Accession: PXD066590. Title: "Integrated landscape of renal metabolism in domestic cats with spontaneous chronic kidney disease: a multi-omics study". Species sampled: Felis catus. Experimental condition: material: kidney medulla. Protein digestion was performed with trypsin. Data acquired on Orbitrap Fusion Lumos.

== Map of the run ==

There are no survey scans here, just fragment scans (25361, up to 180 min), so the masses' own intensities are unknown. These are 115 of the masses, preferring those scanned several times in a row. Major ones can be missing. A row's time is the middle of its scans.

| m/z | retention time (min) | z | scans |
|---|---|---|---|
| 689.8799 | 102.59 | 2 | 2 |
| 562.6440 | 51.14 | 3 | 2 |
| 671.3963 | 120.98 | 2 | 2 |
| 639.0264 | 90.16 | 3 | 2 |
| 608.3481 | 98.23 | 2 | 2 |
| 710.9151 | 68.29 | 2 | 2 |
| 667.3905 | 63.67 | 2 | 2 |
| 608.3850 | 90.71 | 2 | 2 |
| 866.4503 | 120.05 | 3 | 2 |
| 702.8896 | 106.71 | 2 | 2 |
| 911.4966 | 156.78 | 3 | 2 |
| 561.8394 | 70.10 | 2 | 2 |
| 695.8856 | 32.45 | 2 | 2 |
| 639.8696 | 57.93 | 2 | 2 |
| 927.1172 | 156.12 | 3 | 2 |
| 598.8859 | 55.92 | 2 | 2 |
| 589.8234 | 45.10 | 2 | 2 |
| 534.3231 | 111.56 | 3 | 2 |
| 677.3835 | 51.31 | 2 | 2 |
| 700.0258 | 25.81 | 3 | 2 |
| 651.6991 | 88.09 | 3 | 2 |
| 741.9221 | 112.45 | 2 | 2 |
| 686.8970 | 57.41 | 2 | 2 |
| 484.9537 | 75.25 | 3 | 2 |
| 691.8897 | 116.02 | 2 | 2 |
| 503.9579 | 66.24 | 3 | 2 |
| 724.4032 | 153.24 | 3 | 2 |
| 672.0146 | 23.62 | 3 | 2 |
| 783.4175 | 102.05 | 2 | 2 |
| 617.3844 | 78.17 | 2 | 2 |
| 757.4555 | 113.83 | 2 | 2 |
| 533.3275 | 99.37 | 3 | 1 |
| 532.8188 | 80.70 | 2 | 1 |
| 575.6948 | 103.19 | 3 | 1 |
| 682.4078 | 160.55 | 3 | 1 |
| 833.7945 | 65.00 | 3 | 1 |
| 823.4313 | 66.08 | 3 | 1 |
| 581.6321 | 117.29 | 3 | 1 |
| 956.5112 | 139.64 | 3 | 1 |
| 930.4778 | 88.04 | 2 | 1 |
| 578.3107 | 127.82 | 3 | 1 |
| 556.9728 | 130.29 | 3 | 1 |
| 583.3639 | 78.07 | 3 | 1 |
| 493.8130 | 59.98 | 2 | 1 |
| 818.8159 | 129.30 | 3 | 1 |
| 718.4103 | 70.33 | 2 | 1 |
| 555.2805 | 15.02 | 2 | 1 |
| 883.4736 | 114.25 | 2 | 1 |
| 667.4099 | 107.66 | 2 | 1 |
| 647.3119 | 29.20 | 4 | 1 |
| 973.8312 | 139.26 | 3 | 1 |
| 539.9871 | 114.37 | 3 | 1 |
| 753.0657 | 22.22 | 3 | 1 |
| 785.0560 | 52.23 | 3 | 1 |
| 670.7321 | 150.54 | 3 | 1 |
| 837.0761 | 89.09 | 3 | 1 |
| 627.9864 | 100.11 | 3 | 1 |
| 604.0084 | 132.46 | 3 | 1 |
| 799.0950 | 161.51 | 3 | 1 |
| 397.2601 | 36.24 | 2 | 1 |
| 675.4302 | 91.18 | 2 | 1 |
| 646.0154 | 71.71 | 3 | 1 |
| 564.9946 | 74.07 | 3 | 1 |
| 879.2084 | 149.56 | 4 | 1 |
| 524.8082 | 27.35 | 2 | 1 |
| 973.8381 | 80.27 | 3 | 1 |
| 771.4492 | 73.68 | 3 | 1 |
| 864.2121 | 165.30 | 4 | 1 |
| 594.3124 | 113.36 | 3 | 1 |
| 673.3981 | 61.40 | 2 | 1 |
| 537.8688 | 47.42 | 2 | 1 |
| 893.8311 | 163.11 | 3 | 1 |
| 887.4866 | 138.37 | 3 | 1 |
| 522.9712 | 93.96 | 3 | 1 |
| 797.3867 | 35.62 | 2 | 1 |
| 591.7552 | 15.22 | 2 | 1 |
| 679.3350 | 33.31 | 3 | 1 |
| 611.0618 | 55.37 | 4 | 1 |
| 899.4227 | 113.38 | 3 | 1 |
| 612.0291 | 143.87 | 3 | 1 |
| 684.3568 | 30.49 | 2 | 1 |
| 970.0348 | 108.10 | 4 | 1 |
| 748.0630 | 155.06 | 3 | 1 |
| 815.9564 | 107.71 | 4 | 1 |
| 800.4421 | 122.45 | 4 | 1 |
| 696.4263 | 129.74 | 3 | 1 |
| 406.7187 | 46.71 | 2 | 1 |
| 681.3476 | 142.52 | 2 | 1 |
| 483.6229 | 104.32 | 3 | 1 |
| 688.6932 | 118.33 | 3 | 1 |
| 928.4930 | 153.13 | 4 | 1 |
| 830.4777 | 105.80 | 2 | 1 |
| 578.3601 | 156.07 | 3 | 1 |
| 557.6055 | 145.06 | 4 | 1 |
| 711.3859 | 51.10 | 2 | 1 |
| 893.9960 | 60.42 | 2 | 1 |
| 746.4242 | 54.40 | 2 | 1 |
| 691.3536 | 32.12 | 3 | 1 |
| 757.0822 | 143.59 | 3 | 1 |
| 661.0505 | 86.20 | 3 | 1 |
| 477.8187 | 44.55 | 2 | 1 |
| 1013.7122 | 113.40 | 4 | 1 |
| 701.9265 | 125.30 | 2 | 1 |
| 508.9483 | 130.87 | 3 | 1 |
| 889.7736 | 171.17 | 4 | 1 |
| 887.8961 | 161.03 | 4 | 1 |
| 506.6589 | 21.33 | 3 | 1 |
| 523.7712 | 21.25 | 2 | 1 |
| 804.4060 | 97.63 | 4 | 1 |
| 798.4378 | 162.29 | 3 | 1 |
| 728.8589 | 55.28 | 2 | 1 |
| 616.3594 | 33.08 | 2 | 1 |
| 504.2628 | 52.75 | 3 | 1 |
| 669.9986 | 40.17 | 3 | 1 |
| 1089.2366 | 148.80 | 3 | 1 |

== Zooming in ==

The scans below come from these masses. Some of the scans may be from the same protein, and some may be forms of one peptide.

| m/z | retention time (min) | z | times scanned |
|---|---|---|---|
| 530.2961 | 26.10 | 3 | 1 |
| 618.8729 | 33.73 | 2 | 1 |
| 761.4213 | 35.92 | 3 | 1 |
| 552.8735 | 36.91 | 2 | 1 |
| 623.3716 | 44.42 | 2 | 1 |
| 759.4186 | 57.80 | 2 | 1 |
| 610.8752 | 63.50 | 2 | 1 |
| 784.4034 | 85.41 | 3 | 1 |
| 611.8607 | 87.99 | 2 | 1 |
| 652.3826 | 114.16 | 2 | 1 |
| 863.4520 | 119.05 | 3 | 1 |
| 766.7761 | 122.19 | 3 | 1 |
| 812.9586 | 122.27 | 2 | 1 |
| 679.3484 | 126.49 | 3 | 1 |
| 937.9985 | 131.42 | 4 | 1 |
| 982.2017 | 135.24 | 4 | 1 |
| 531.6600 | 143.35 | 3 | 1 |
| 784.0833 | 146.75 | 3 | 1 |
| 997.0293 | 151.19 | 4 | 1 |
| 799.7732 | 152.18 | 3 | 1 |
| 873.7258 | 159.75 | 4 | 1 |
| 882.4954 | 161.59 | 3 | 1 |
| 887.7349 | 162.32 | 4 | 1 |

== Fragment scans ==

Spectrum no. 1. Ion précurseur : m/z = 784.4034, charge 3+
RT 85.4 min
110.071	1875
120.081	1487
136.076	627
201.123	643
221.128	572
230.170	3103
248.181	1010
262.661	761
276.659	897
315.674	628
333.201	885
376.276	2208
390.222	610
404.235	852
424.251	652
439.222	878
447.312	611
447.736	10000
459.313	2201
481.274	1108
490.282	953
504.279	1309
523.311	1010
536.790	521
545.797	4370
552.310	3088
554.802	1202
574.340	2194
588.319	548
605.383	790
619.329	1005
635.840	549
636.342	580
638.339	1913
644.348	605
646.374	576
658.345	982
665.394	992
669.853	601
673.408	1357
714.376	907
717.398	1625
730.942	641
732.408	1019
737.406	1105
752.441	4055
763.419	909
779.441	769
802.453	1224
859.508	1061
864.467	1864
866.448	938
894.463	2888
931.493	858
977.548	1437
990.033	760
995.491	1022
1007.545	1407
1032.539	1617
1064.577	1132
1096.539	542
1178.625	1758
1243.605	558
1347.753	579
Explained peaks:
ion	m/z
y1	376.276
y2	523.311
y3	638.339
y4	737.406
y5	866.448
y6	995.491
y7	1096.539
y8	1243.605
b2	424.251
b3	481.274
b4	552.310
b4++	276.659
b5	665.394
b5++	333.201
b6	779.441
b6++	390.222
b7	894.463
b7++	447.736
b8	1007.545
b8++	504.279
b9++	554.802
y2-CH4SO	459.313
y3-CH4SO	574.340
y4-CH4SO	673.408
y5-CH4SO	802.453
y6-CH4SO	931.493
y7-CH4SO	1032.539
b7-NH3++	439.222
b9-H2O++	545.797
b10-H2O++	619.329
b11-H2O++	669.853
Imm-H	110.071
Imm-F	120.081
whole tag	230.170
Potential peptides:
  (tmt)-GHGAINDLTFTEEVDM(ox)K(tmt): 0.99
From: Inter-alpha-trypsin inhibitor heavy chain H3 (ITIH3, A0ABI8ADJ3)

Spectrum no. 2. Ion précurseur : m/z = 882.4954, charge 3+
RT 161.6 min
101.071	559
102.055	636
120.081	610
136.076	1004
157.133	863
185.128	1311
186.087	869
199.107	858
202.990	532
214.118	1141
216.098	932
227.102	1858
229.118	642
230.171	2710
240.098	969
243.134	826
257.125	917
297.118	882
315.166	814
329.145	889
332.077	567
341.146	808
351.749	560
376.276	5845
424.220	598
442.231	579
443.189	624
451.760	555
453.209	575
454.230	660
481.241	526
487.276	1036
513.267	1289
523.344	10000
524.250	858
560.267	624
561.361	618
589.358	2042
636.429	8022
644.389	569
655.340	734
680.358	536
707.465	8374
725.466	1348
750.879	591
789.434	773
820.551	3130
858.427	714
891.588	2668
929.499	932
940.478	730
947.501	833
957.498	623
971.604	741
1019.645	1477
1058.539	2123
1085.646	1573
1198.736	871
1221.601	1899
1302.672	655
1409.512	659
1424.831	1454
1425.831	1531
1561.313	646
Explained peaks:
ion	m/z
y1	376.276
y2	523.344
y3	636.429
y4	707.465
y5	820.551
y6	891.588
y8	1019.645
b2	214.118
b3	315.166
b6	560.267
b9	858.427
b10	957.498
b7-H2O	655.340
b10-NH3	940.478
AL-CO internal	157.133
AL internal	185.128
AN internal	186.087
NT internal	216.098
DL internal	229.118
LE internal	243.134
QGA internal	257.125
NVD internal	329.145
NVDL internal	442.231
Imm-Q	101.071
Imm-E	102.055
Imm-F	120.081
whole tag	230.171
Potential peptides:
  VNTSSALANVDLALEQGAALALFK(tmt): 0.99
From: IQ motif containing GTPase activating protein 1 (IQGAP1, A0ABI7Y4J9)

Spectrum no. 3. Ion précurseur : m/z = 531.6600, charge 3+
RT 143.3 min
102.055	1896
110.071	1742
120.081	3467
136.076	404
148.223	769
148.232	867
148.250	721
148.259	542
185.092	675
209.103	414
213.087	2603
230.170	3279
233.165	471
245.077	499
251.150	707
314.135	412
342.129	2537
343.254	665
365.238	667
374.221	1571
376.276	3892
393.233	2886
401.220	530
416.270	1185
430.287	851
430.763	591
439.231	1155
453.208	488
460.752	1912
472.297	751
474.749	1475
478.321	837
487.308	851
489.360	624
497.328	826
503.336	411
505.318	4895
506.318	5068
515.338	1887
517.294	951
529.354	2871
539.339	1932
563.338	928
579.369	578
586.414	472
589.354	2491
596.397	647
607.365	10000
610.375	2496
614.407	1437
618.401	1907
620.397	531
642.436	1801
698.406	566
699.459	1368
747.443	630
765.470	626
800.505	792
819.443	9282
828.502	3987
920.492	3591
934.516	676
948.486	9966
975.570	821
Explained peaks:
ion	m/z
y1	376.276
y2	505.318
y3	618.401
y4	765.470
y8++	589.354
b2	416.270
b3	529.354
b4	642.436
b5	699.459
b6	828.502
b7	975.570
y2-H2O	487.308
a6	800.505
Imm-E	102.055
Imm-F	120.081
whole tag	230.170
Potential peptides:
  (tmt)-SVLIGEFLEK(tmt): 0.99
From: mRNA cap guanine-N(7) methyltransferase (RNMT, A0ABI7WA39)

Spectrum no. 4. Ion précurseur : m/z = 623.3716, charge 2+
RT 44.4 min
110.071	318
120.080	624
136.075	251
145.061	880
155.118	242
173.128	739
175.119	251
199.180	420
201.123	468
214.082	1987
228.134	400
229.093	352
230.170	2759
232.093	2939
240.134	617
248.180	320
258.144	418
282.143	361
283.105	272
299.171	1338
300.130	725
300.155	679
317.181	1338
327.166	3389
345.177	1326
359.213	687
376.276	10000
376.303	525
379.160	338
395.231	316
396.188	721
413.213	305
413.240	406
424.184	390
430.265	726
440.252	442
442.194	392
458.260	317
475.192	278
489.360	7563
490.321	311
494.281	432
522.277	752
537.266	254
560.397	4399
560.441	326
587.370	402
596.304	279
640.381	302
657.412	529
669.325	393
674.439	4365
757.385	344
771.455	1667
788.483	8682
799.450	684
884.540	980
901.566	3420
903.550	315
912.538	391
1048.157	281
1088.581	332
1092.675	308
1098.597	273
Explained peaks:
ion	m/z
y1	376.276
y2	489.360
y3	560.397
y4	674.439
y5	788.483
y6	901.566
b2	145.061
b3	232.093
b4	345.177
b5	458.260
b8	757.385
y4-NH3	657.412
y5-NH3	771.455
y6-NH3	884.540
b3-H2O	214.082
b4-H2O	327.166
b5-H2O	440.252
b7-NH3	669.325
a4	317.181
a5	430.265
SL-CO internal	173.128
SL internal	201.123
LN internal	228.134
NN internal	229.093
GSL-H2O internal	240.134
GSL internal	258.144
NAI internal	299.171
NNA internal	300.130
LNNA internal	413.213
whole tag	230.170
Potential peptides:
  SGSLLNNAIK(tmt): 0.99
From: Alpha-2-macroglobulin (A2M, A0ABI7YCN6)

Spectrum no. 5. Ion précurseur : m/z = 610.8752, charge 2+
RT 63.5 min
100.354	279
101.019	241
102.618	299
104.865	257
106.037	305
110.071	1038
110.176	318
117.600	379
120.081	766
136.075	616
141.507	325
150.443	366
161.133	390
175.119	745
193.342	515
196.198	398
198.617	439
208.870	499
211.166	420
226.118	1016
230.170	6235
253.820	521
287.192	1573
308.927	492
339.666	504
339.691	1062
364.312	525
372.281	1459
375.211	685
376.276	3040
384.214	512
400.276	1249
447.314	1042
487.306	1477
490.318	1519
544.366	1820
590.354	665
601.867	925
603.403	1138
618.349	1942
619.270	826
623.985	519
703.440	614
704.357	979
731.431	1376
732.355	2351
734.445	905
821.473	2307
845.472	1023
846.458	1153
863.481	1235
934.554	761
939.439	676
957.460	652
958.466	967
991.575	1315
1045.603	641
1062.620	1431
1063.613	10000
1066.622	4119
Explained peaks:
ion	m/z
y1	376.276
y2	490.318
y3	603.403
y4	734.445
y5	821.473
y6	934.554
b1	287.192
b2	400.276
b3	487.306
b4	618.349
b5	731.431
b6	845.472
a2	372.281
a4	590.354
a5	703.440
parent-H2O++	601.867
whole tag	230.170
Potential peptides:
  (tmt)-GISMLNK(tmt): 0.99
From: Inter-alpha-trypsin inhibitor heavy chain H3 (ITIH3, A0ABI8ADJ3)

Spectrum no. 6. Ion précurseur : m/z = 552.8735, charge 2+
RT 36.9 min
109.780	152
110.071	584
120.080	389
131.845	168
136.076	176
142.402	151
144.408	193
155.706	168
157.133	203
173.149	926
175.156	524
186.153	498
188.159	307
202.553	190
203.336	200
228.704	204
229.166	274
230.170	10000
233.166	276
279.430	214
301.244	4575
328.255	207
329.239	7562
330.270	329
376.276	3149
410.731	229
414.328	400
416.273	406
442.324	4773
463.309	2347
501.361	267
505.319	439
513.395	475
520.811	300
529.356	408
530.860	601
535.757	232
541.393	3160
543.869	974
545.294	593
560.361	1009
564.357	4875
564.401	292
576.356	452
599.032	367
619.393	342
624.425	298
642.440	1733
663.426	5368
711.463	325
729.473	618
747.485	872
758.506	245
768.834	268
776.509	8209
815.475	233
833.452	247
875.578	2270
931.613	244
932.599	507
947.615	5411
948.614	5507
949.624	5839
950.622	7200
Explained peaks: no assignments
Potential peptides: none found

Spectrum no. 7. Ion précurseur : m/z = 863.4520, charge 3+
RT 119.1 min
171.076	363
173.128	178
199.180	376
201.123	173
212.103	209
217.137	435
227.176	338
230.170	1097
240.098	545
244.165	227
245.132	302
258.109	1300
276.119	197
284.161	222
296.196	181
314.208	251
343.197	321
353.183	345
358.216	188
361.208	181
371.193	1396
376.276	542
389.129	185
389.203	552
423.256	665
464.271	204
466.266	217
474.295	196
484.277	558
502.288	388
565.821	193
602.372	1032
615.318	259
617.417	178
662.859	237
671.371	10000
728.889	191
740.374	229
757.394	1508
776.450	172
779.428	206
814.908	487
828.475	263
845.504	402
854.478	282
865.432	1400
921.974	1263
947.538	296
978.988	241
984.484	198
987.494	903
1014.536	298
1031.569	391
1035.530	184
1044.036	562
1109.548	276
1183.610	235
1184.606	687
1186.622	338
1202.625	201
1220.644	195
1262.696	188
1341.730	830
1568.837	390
Explained peaks:
ion	m/z
y1	376.276
y3	602.372
y5	845.504
y5++	423.256
y7	1031.569
y8++	565.821
y10	1341.730
y10++	671.371
y11++	728.889
y12++	757.394
y13++	814.908
y14++	865.432
y15++	921.974
y16++	987.494
y17++	1044.036
b3	276.119
b4	389.203
b5	502.288
y5-NH3	828.475
y7-NH3	1014.536
y10-NH3++	662.859
y16-NH3++	978.988
y17-NH3++	1035.530
b2-H2O	171.076
b3-H2O	258.109
b4-H2O	371.193
b5-H2O	484.277
a4	361.208
a5	474.295
SI-CO internal	173.128
II-CO internal	199.180
SI internal	201.123
PN internal	212.103
IM-CO internal	217.137
II internal	227.176
IM internal	245.132
SII-H2O internal	296.196
SII internal	314.208
IIM internal	358.216
TDGD internal	389.129
whole tag	230.170
Potential peptides:
  STSIIIMLTDGDPNVGESRPEK(tmt): 0.99
From: Inter-alpha-trypsin inhibitor heavy chain H3 (ITIH3, A0ABI8ADJ3)

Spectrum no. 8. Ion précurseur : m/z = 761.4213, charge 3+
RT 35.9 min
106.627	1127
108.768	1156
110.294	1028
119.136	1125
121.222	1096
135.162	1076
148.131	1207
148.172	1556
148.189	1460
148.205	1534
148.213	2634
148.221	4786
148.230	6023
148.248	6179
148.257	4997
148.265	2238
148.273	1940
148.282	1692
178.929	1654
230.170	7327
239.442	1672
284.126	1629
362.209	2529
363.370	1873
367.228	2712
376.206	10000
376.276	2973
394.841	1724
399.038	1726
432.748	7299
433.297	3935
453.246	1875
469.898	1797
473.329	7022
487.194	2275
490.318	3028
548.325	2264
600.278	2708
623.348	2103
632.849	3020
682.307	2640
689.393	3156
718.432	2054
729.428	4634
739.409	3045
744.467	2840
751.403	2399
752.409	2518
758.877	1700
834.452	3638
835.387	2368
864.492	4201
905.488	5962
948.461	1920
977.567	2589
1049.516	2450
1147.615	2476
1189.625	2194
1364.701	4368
Explained peaks:
ion	m/z
y1	376.276
y2	490.318
y4	718.432
y9	1147.615
b1	367.228
b3	623.348
b4	751.403
b4++	376.206
b5	864.492
b5++	432.748
b6	977.567
whole tag	230.170
Potential peptides:
  (tmt)-HQQQLLASPGSSTLDNK(tmt): 0.99
From: Exportin-4 (XPO4, A0ABI7Z0J5)

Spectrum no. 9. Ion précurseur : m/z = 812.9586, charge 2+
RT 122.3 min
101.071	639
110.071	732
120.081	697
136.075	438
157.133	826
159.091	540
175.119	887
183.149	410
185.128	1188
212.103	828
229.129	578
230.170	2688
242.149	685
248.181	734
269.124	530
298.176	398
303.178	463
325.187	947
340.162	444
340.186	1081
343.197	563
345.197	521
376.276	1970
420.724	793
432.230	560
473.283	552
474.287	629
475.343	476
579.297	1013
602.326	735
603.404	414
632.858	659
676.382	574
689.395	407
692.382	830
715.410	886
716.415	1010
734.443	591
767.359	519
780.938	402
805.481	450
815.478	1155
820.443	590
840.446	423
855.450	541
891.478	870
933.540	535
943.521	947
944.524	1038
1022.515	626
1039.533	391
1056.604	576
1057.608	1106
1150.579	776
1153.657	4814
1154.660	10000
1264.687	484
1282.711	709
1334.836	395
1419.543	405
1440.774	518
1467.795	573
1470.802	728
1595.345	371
Explained peaks:
ion	m/z
y1	376.276
y2	475.343
y3	603.404
y4	734.443
y5	805.481
y6	933.540
b1	345.197
b2	432.230
b3	579.297
b4	692.382
b5	820.443
b6	891.478
b7	1022.515
b8	1150.579
Imm-Q	101.071
Imm-F	120.081
whole tag	230.170
Potential peptides:
  (tmt)-DSFLQAMQVK(tmt): 0.99
From: PROP1-like PPR domain-containing protein (LRPPRC, A0ABI7XU63)

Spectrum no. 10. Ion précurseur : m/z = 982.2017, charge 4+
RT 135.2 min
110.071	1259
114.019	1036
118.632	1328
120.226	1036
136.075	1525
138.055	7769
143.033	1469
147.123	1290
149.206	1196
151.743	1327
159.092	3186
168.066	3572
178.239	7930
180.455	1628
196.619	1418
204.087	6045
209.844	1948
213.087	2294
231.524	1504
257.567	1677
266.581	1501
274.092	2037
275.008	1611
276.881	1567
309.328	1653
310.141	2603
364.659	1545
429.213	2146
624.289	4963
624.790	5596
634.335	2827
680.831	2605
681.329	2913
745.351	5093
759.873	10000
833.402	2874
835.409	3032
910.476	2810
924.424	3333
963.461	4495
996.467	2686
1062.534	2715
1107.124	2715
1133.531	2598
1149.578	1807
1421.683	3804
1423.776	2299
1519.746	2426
Explained peaks:
ion	m/z
y5	634.335
y7	835.409
y8	963.461
y9	1062.534
y12	1421.683
y13++	759.873
b5	833.402
b6	996.467
b7	1133.531
b8++	624.289
b9++	680.831
b10++	745.351
b13++	924.424
PD internal	213.087
PPD internal	310.141
Imm-H	110.071
Imm-Y	136.075
Imm-W	159.092
b8++ isotope	624.790
b9++ isotope	681.329
Potential peptides:
  (tmt)-GGYYYYHNLETQEGGWEEPPDFVQNSMQLSR isolated at M+2: 0.90
From: IQ motif containing GTPase activating protein 1 (IQGAP1, A0ABI7Y4J9)

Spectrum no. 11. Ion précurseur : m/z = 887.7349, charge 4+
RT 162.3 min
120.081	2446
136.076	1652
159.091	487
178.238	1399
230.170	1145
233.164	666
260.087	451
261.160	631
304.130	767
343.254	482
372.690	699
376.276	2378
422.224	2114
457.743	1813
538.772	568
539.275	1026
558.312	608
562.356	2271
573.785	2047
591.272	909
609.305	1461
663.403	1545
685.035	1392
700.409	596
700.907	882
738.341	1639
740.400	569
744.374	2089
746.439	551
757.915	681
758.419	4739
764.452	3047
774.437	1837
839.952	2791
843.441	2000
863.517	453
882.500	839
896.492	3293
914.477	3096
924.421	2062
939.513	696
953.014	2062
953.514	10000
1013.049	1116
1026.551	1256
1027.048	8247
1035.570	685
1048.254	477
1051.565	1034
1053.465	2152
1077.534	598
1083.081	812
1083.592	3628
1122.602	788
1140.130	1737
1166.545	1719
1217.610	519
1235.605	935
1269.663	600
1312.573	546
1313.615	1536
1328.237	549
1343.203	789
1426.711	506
Explained peaks:
ion	m/z
y1	376.276
y2	562.356
y3	663.403
y4	764.452
y5	863.517
y7	1035.570
y8	1122.602
y9	1269.663
b1	343.254
b4	700.409
b8++	700.907
b9++	758.419
b10++	839.952
b11++	896.492
b12++	953.514
b13++	1027.048
b14++	1083.592
b15++	1140.130
b19++	1343.203
y4-H2O	746.439
FI-CO internal	233.164
SGD internal	260.087
FI internal	261.160
Imm-F	120.081
Imm-Y	136.076
Imm-W	159.091
whole tag	230.170
Potential peptides:
  (tmt)-ILEDVK(tmt)EDDYLNFILFSGDVTTWK(tmt): 0.99
From: Inter-alpha-trypsin inhibitor heavy chain H3 (ITIH3, A0ABI8ADJ3)

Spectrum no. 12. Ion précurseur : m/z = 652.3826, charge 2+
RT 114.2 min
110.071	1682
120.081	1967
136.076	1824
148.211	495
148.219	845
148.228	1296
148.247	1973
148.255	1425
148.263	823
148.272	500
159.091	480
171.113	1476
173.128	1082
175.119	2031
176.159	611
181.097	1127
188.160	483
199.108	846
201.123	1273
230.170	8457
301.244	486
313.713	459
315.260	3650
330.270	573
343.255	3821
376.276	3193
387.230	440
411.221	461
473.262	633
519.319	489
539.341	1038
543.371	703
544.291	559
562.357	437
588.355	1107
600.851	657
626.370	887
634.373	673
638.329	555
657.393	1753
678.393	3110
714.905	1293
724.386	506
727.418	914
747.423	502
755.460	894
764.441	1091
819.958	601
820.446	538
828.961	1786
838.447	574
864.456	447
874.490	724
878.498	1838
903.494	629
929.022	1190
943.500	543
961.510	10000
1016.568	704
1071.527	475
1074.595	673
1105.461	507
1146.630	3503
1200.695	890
Explained peaks:
ion	m/z
y1	175.119
y6	678.393
y8	864.456
y9	961.510
b1	343.255
b4	626.370
b5	727.418
b6	874.490
b8	1016.568
y9-H2O	943.500
a1	315.260
Imm-F	120.081
whole tag	230.170
Potential peptides:
  (tmt)-IPADTFAALR: 0.99
From: IQ motif containing GTPase activating protein 1 (IQGAP1, A0ABI7Y4J9)

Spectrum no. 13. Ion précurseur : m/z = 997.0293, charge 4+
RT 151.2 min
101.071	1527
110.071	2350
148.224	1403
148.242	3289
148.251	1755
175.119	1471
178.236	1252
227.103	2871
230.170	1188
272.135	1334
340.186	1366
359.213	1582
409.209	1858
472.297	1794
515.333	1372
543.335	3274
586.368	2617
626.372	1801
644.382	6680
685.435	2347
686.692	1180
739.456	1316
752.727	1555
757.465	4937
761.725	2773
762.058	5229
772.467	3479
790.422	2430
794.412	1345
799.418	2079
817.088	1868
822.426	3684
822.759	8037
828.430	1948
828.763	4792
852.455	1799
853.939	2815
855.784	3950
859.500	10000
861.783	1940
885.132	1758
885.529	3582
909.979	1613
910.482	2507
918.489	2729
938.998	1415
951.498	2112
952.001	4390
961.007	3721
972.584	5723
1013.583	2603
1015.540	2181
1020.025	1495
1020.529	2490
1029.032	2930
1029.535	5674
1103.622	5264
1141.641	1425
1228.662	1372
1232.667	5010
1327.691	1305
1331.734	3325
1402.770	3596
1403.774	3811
Explained peaks:
ion	m/z
y1	175.119
y4	515.333
y5	586.368
y6	685.435
y7	772.467
y8	859.500
y9	972.584
y10	1103.622
y11	1232.667
y12	1331.734
y13	1402.770
b1	359.213
b2	472.297
b3	543.335
b4	644.382
b5	757.465
b6	885.529
b7	1013.583
b8	1141.641
b9	1228.662
b13++	853.939
b14++	910.482
b15++	961.007
b16++	1029.535
b16+++	686.692
b18+++	762.058
b20+++	828.763
b21+++	861.783
b22++	1327.691
b23+++	918.489
y2-NH3	272.135
b4-H2O	626.372
b5-H2O	739.456
b15-H2O++	952.001
b16-H2O++	1020.529
PE internal	227.103
PEL internal	340.186
Imm-Q	101.071
Imm-H	110.071
whole tag	230.170
y13 isotope	1403.774
Potential peptides:
  (tmt)-ELATLQQQSPEHN(deam)LTHPELSVAVEMLSSVALINR: 0.85
  something unlisted: 0.15
From: IQ motif containing GTPase activating protein 1 (IQGAP1, A0ABI7Y4J9)

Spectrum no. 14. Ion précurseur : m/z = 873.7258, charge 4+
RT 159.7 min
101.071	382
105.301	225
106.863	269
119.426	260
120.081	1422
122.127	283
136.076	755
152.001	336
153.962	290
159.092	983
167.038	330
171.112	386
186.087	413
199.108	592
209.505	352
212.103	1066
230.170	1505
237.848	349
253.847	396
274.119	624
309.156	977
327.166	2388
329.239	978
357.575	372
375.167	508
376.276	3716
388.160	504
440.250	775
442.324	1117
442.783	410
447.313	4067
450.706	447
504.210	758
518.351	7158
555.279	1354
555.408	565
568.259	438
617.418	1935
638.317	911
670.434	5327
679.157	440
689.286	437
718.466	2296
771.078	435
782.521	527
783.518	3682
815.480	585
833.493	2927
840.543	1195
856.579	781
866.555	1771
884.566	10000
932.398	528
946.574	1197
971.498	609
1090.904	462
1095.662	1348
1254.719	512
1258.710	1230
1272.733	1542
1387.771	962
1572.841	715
Explained peaks:
ion	m/z
y1	376.276
y2	447.313
y3	518.351
y4	617.418
y5	718.466
y6	833.493
y7	946.574
y10	1272.733
b1	329.239
b2	442.324
b3	555.408
b4	670.434
b5	783.518
b6	884.566
b8	1095.662
b10	1387.771
b12	1572.841
y6-H2O	815.480
y10-H2O	1254.719
b6-H2O	866.555
VA internal	171.112
GQ internal	186.087
TP internal	199.108
PN internal	212.103
SW internal	274.119
PTQ-H2O internal	309.156
PTQ internal	327.166
PNY internal	375.167
NSW internal	388.160
LPTQ internal	440.250
PNYE internal	504.210
PTQID internal	555.279
PNYEGQ internal	689.286
Imm-Q	101.071
Imm-F	120.081
Imm-Y	136.076
Imm-W	159.092
whole tag	230.170
Potential peptides:
  (tmt)-VILDLTPNYEGQNSWFLPTQIDTVAAK(tmt): 0.99
From: Glycosyl hydrolase family 13 catalytic domain-containing protein (SLC3A2, A0ABI8A966)

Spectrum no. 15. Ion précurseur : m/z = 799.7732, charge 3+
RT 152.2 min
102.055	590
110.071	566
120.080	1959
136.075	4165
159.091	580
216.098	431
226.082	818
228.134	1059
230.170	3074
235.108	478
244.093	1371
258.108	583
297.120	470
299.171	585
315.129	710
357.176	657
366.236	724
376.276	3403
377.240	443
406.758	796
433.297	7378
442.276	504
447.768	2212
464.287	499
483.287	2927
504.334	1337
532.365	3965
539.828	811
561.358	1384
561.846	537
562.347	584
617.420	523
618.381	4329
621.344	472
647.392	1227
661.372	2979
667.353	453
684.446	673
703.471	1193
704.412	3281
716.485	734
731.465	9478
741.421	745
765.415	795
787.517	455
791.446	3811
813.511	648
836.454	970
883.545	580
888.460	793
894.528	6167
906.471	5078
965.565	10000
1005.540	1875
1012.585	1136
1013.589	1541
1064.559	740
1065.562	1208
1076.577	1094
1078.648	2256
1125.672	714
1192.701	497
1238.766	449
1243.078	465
Explained peaks:
ion	m/z
y1	376.276
y2	433.297
y3	532.365
y4	647.392
y5	704.412
y6	791.446
y7	906.471
y8	1005.540
y9	1076.577
b1	377.240
b3	561.358
b4	618.381
b5	731.465
b6	894.528
b7	965.565
b8	1078.648
b9	1192.701
y7-H2O	888.460
a5	703.471
NE-CO internal	216.098
NE-H2O internal	226.082
IN internal	228.134
YA internal	235.108
NE internal	244.093
NEA-H2O internal	297.120
AIN internal	299.171
NEA internal	315.129
INE internal	357.176
Imm-E	102.055
Imm-F	120.080
Imm-Y	136.075
whole tag	230.170
Potential peptides:
  (tmt)-FALGIYAINEAVDSGDVGK(tmt): 0.99
From: IQ motif containing GTPase activating protein 1 (IQGAP1, A0ABI7Y4J9)

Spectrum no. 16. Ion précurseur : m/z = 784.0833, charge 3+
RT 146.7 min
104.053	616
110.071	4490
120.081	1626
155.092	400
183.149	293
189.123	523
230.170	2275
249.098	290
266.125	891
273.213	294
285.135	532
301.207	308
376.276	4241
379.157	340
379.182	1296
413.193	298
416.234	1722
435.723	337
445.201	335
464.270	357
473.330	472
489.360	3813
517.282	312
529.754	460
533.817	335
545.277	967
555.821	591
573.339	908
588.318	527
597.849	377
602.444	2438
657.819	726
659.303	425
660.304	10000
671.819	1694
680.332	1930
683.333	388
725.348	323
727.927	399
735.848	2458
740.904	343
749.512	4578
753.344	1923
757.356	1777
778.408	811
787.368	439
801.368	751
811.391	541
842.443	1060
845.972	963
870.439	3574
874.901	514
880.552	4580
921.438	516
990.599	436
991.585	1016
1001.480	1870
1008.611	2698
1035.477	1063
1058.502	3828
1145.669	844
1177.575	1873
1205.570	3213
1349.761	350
Explained peaks:
ion	m/z
y1	376.276
y2	489.360
y3	602.444
y4	749.512
y5	880.552
y6	1008.611
y7	1145.669
y7++	573.339
y9	1349.761
y10++	740.904
y12++	845.972
b1	301.207
b2	416.234
b3	545.277
b4	660.304
b5	757.356
b6	870.439
b7	1001.480
b8	1058.502
b9	1205.570
b10++	671.819
b11++	735.848
b12++	801.368
b13++	874.901
y6-NH3	991.585
a1	273.213
a3	517.282
a6	842.443
a9	1177.575
parent-NH3+++	778.408
HQ internal	266.125
FH internal	285.135
FHQ internal	413.193
PIMGFH internal	683.333
Imm-M	104.053
Imm-H	110.071
Imm-F	120.081
whole tag	230.170
Potential peptides:
  (tmt)-ADEDPIMGFHQMFLLK(tmt): 0.99
From: NTF2-related export protein (NUTF2, A0ABI7W8F0)

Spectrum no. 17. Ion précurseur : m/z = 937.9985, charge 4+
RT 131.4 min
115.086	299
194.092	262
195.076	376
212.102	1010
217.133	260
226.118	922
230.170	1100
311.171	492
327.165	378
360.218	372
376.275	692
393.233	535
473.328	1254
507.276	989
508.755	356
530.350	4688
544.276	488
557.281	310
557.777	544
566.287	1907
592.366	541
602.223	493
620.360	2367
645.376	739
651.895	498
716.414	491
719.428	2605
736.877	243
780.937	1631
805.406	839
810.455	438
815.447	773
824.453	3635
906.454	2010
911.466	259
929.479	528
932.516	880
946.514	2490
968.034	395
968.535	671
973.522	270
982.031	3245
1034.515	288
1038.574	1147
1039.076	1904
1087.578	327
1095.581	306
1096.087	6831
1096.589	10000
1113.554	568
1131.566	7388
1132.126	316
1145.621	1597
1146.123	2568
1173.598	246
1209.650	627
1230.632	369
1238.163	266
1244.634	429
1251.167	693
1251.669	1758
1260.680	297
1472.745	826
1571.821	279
Explained peaks:
ion	m/z
y1	376.275
y2	473.328
y3	530.350
y4	645.376
y5	805.406
y6	906.454
y7	1034.515
y8	1131.566
y8++	566.287
y9	1230.632
y15++	929.479
b1	393.233
b2	507.276
b3	620.360
b4	719.428
b7++	651.895
b8++	716.414
b9++	780.937
b10++	824.453
b12++	946.514
b13++	982.031
b14++	1038.574
b15++	1096.087
b16++	1145.621
b17++	1209.650
y7-H2O++	508.755
y8-H2O	1113.554
y8-H2O++	557.281
y8-NH3++	557.777
b10-H2O++	815.447
b13-NH3++	973.522
b15-NH3++	1087.578
b18-H2O++	1251.167
b18-NH3++	1251.669
a3	592.366
PQ internal	226.118
PQT internal	327.165
PFALD internal	544.276
PQTC(cam)D internal	602.223
whole tag	230.170
b14++ isotope	1039.076
b15++ isotope	1096.589
b16++ isotope	1146.123
Potential peptides:
  (tmt)-YNIVPEK(tmt)EESPFALDVQTVPQTC(cam)DGPK(tmt): 0.99
From: Alpha-2-macroglobulin (A2M, A0ABI7YCN6)

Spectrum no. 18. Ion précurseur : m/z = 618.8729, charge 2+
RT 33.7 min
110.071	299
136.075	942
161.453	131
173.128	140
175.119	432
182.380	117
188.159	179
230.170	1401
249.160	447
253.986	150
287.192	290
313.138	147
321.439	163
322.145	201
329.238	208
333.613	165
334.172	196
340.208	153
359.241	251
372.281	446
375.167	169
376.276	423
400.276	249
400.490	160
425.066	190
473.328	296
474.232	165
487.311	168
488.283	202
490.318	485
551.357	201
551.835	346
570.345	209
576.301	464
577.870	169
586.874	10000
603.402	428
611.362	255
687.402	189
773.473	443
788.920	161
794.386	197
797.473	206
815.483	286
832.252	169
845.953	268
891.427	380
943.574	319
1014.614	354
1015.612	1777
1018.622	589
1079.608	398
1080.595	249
Against scan 5, this peptide measures about 16.00 Da heavier. Shared peaks include that scan's b1, b2, b3, y1, y2 and y3.
Explained peaks:
ion	m/z
y1	376.276
y2	490.318
y3	603.402
b1	287.192
b2	400.276
b3	487.311
y5-CH4SO	773.473
b4-CH4SO	570.345
b6-CH4SO	797.473
a2	372.281
parent-CH4SO++	586.874
whole tag	230.170
Potential peptides:
  (tmt)-GISM(ox)LNK(tmt): 0.90
From: Inter-alpha-trypsin inhibitor heavy chain H3 (ITIH3, A0ABI8ADJ3)

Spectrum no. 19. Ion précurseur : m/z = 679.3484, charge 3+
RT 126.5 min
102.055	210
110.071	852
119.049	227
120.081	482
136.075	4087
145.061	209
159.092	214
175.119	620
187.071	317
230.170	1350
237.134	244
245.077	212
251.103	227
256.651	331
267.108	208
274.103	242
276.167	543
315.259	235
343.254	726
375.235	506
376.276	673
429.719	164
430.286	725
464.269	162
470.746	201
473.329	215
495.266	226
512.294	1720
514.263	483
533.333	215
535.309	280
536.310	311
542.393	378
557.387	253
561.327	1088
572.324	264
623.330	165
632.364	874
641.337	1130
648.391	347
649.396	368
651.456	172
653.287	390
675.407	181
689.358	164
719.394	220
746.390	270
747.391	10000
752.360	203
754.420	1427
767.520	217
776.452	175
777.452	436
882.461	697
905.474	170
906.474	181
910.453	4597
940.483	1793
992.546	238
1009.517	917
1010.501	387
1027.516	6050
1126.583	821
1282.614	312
Explained peaks:
ion	m/z
y1	175.119
y2	276.167
y3	375.235
y4	512.294
y4++	256.651
y5	641.337
y6	754.420
y8	940.483
y8++	470.746
y9	1027.516
y9++	514.263
y10	1126.583
b1	343.254
b2	430.286
b3	561.327
b4	632.364
b5	747.391
b6	910.453
b7	1009.517
b10	1282.614
y4-NH3	495.266
y5-H2O	623.330
a1	315.259
a3	533.333
a5	719.394
a6	882.461
SG internal	145.061
AD internal	187.071
HV internal	237.134
EH internal	267.108
SGE internal	274.103
Imm-E	102.055
Imm-H	110.071
Imm-Y	136.075
whole tag	230.170
Potential peptides:
  (tmt)-ISMADYVSGELEHVTR: 0.99
From: ATP-dependent 6-phosphofructokinase (PFKL, A0ABI7XWV2)

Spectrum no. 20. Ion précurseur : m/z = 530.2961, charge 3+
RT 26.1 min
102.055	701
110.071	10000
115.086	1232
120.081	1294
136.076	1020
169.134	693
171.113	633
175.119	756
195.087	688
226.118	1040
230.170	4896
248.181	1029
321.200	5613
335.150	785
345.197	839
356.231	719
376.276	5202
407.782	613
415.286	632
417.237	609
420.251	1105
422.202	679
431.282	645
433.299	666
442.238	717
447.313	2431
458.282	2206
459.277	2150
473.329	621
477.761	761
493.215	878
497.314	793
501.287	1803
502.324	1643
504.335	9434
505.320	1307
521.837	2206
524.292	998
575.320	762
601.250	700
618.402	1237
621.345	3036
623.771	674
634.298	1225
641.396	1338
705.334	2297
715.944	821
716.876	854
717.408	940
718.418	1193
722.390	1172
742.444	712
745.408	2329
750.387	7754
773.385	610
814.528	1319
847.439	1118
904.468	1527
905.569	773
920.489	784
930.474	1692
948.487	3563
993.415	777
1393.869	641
Explained peaks:
ion	m/z
y1	376.276
y2	447.313
y3	504.335
y4	641.396
y4++	321.200
y5	742.444
y6++	420.251
b1	345.197
b2	458.282
b3	621.345
b4	750.387
b5	847.439
b6	948.487
b6-H2O	930.474
a4	722.390
a6	920.489
parent-H2O+++	524.292
HG internal	195.087
Imm-E	102.055
Imm-H	110.071
Imm-Y	136.076
whole tag	230.170
Potential peptides:
  (tmt)-DLYEPTHGAK(tmt): 0.99
From: Uncharacterized protein (PAPSS1, A0ABI7ZHP6)

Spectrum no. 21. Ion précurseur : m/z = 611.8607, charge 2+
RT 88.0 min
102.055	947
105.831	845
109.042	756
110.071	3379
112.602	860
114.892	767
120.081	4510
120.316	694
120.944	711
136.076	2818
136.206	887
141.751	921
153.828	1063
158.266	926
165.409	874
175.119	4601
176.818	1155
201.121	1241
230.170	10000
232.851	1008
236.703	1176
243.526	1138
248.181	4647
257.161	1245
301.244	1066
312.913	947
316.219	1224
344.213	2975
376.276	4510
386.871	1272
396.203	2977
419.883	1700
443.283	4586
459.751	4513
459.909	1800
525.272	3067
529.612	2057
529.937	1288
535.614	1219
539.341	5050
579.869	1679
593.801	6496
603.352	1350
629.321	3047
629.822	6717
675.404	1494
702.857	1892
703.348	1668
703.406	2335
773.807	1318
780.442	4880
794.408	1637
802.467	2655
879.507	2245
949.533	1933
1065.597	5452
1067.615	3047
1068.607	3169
Explained peaks:
ion	m/z
y1	175.119
y6	780.442
y7	879.507
b1	344.213
b2	443.283
b5	802.467
b6	949.533
y2-NH3	257.161
a1	316.219
parent-NH3++	603.352
Imm-F	120.081
Imm-Y	136.076
whole tag	230.170
Potential peptides:
  (tmt)-NVPYVFVR: 0.99
From: NHP2-like protein 1 (SNU13, A0ABI7ZC32)

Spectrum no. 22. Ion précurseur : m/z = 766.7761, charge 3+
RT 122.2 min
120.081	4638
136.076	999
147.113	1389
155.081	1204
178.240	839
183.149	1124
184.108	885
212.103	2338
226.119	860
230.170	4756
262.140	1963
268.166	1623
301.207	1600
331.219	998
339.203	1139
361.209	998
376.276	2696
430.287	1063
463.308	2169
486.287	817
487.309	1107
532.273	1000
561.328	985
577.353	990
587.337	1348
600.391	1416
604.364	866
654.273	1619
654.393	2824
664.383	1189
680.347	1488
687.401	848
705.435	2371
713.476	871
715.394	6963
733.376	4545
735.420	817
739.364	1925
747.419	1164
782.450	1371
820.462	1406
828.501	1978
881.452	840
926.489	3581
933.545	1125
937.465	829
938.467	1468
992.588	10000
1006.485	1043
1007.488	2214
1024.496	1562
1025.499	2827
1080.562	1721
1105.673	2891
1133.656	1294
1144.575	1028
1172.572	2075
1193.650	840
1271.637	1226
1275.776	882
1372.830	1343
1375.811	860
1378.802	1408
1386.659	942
Explained peaks:
ion	m/z
y6	654.393
y7	782.450
y9	992.588
y10	1105.673
y12	1275.776
y13	1372.830
b1	301.207
b3	486.287
b4	587.337
b5	715.394
b7	926.489
b9	1080.562
b10	1193.650
y14-NH3++	735.420
a5	687.401
PGI internal	268.166
PIQ internal	339.203
whole tag	230.170
Potential peptides:
  (tmt)-AGQTQPNPGILPIQPALTPR: 0.99
From: AP2-associated protein kinase 1 (AAK1, A0ABI7ZE85)

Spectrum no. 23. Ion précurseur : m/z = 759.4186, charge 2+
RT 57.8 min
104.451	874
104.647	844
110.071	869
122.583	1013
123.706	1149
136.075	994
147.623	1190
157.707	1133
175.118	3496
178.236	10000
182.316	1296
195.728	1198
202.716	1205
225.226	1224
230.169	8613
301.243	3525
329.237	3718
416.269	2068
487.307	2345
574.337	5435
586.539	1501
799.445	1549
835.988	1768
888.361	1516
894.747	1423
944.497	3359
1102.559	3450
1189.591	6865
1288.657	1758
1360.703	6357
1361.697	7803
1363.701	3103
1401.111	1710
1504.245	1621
Explained peaks:
ion	m/z
y1	175.118
y8	944.497
y10	1102.559
y11	1189.591
b1	329.237
b2	416.269
b3	487.307
b4	574.337
b6	799.445
a1	301.243
whole tag	230.169
Potential peptides:
  (tmt)-VSASPQSLC(cam)ALR: 0.99
From: Alpha-2-macroglobulin (A2M, A0ABI7YCN6)

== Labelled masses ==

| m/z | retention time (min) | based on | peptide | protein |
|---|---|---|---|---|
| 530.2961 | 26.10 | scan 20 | (tmt)-DLYEPTHGAK(tmt) | PAPSS1 |
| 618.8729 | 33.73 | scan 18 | (tmt)-GISM(ox)LNK(tmt) | ITIH3 |
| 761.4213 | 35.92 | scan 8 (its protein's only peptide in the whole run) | (tmt)-HQQQLLASPGSSTLDNK(tmt) | XPO4 (rests on one peptide) |
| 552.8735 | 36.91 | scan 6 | no label | - |
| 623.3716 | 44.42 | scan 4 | SGSLLNNAIK(tmt) | A2M |
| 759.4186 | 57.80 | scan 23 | (tmt)-VSASPQSLC(cam)ALR | A2M |
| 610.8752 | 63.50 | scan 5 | (tmt)-GISMLNK(tmt) | ITIH3 |
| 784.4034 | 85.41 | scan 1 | (tmt)-GHGAINDLTFTEEVDM(ox)K(tmt) | ITIH3 |
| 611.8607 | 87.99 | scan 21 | (tmt)-NVPYVFVR | SNU13 |
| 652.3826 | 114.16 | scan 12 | (tmt)-IPADTFAALR | IQGAP1 |
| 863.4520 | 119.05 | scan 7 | STSIIIMLTDGDPNVGESRPEK(tmt) | ITIH3 |
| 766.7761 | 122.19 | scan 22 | (tmt)-AGQTQPNPGILPIQPALTPR | AAK1 |
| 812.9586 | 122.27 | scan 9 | (tmt)-DSFLQAMQVK(tmt) | LRPPRC |
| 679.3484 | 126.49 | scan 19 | (tmt)-ISMADYVSGELEHVTR | PFKL |
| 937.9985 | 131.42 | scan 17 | (tmt)-YNIVPEK(tmt)EESPFALDVQTVPQTC(cam)DGPK(tmt) | A2M |
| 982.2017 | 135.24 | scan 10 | (tmt)-GGYYYYHNLETQEGGWEEPPDFVQNSMQLSR isolated at M+2 | IQGAP1 |
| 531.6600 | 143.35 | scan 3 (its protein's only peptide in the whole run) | (tmt)-SVLIGEFLEK(tmt) | RNMT (rests on one peptide) |
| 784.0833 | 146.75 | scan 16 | (tmt)-ADEDPIMGFHQMFLLK(tmt) | NUTF2 |
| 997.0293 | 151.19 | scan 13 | (tmt)-ELATLQQQSPEHN(deam)LTHPELSVAVEMLSSVALINR | IQGAP1 |
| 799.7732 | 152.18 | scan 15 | (tmt)-FALGIYAINEAVDSGDVGK(tmt) | IQGAP1 |
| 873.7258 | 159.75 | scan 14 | (tmt)-VILDLTPNYEGQNSWFLPTQIDTVAAK(tmt) | SLC3A2 |
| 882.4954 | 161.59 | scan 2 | VNTSSALANVDLALEQGAALALFK(tmt) | IQGAP1 |
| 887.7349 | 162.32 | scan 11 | (tmt)-ILEDVK(tmt)EDDYLNFILFSGDVTTWK(tmt) | ITIH3 |

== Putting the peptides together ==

- Scans 1, 5, 7, 11 and 18: 4 peptides of Inter-alpha-trypsin inhibitor heavy chain H3 (ITIH3, A0ABI8ADJ3). These scans cover residues 303-326, 362-368, 379-400 and 514-530 of its 884 residues.
- Scans 2, 10, 12, 13 and 15: 5 peptides of IQ motif containing GTPase activating protein 1 (IQGAP1, A0ABI7Y4J9). These scans cover residues 232-241, 303-326, 432-465, 623-641 and 692-722 of its 1657 residues.
- Scans 4, 17 and 23: 3 peptides of Alpha-2-macroglobulin (A2M, A0ABI7YCN6). These scans cover residues 576-587, 1073-1082 and 1320-1346 of its 1464 residues.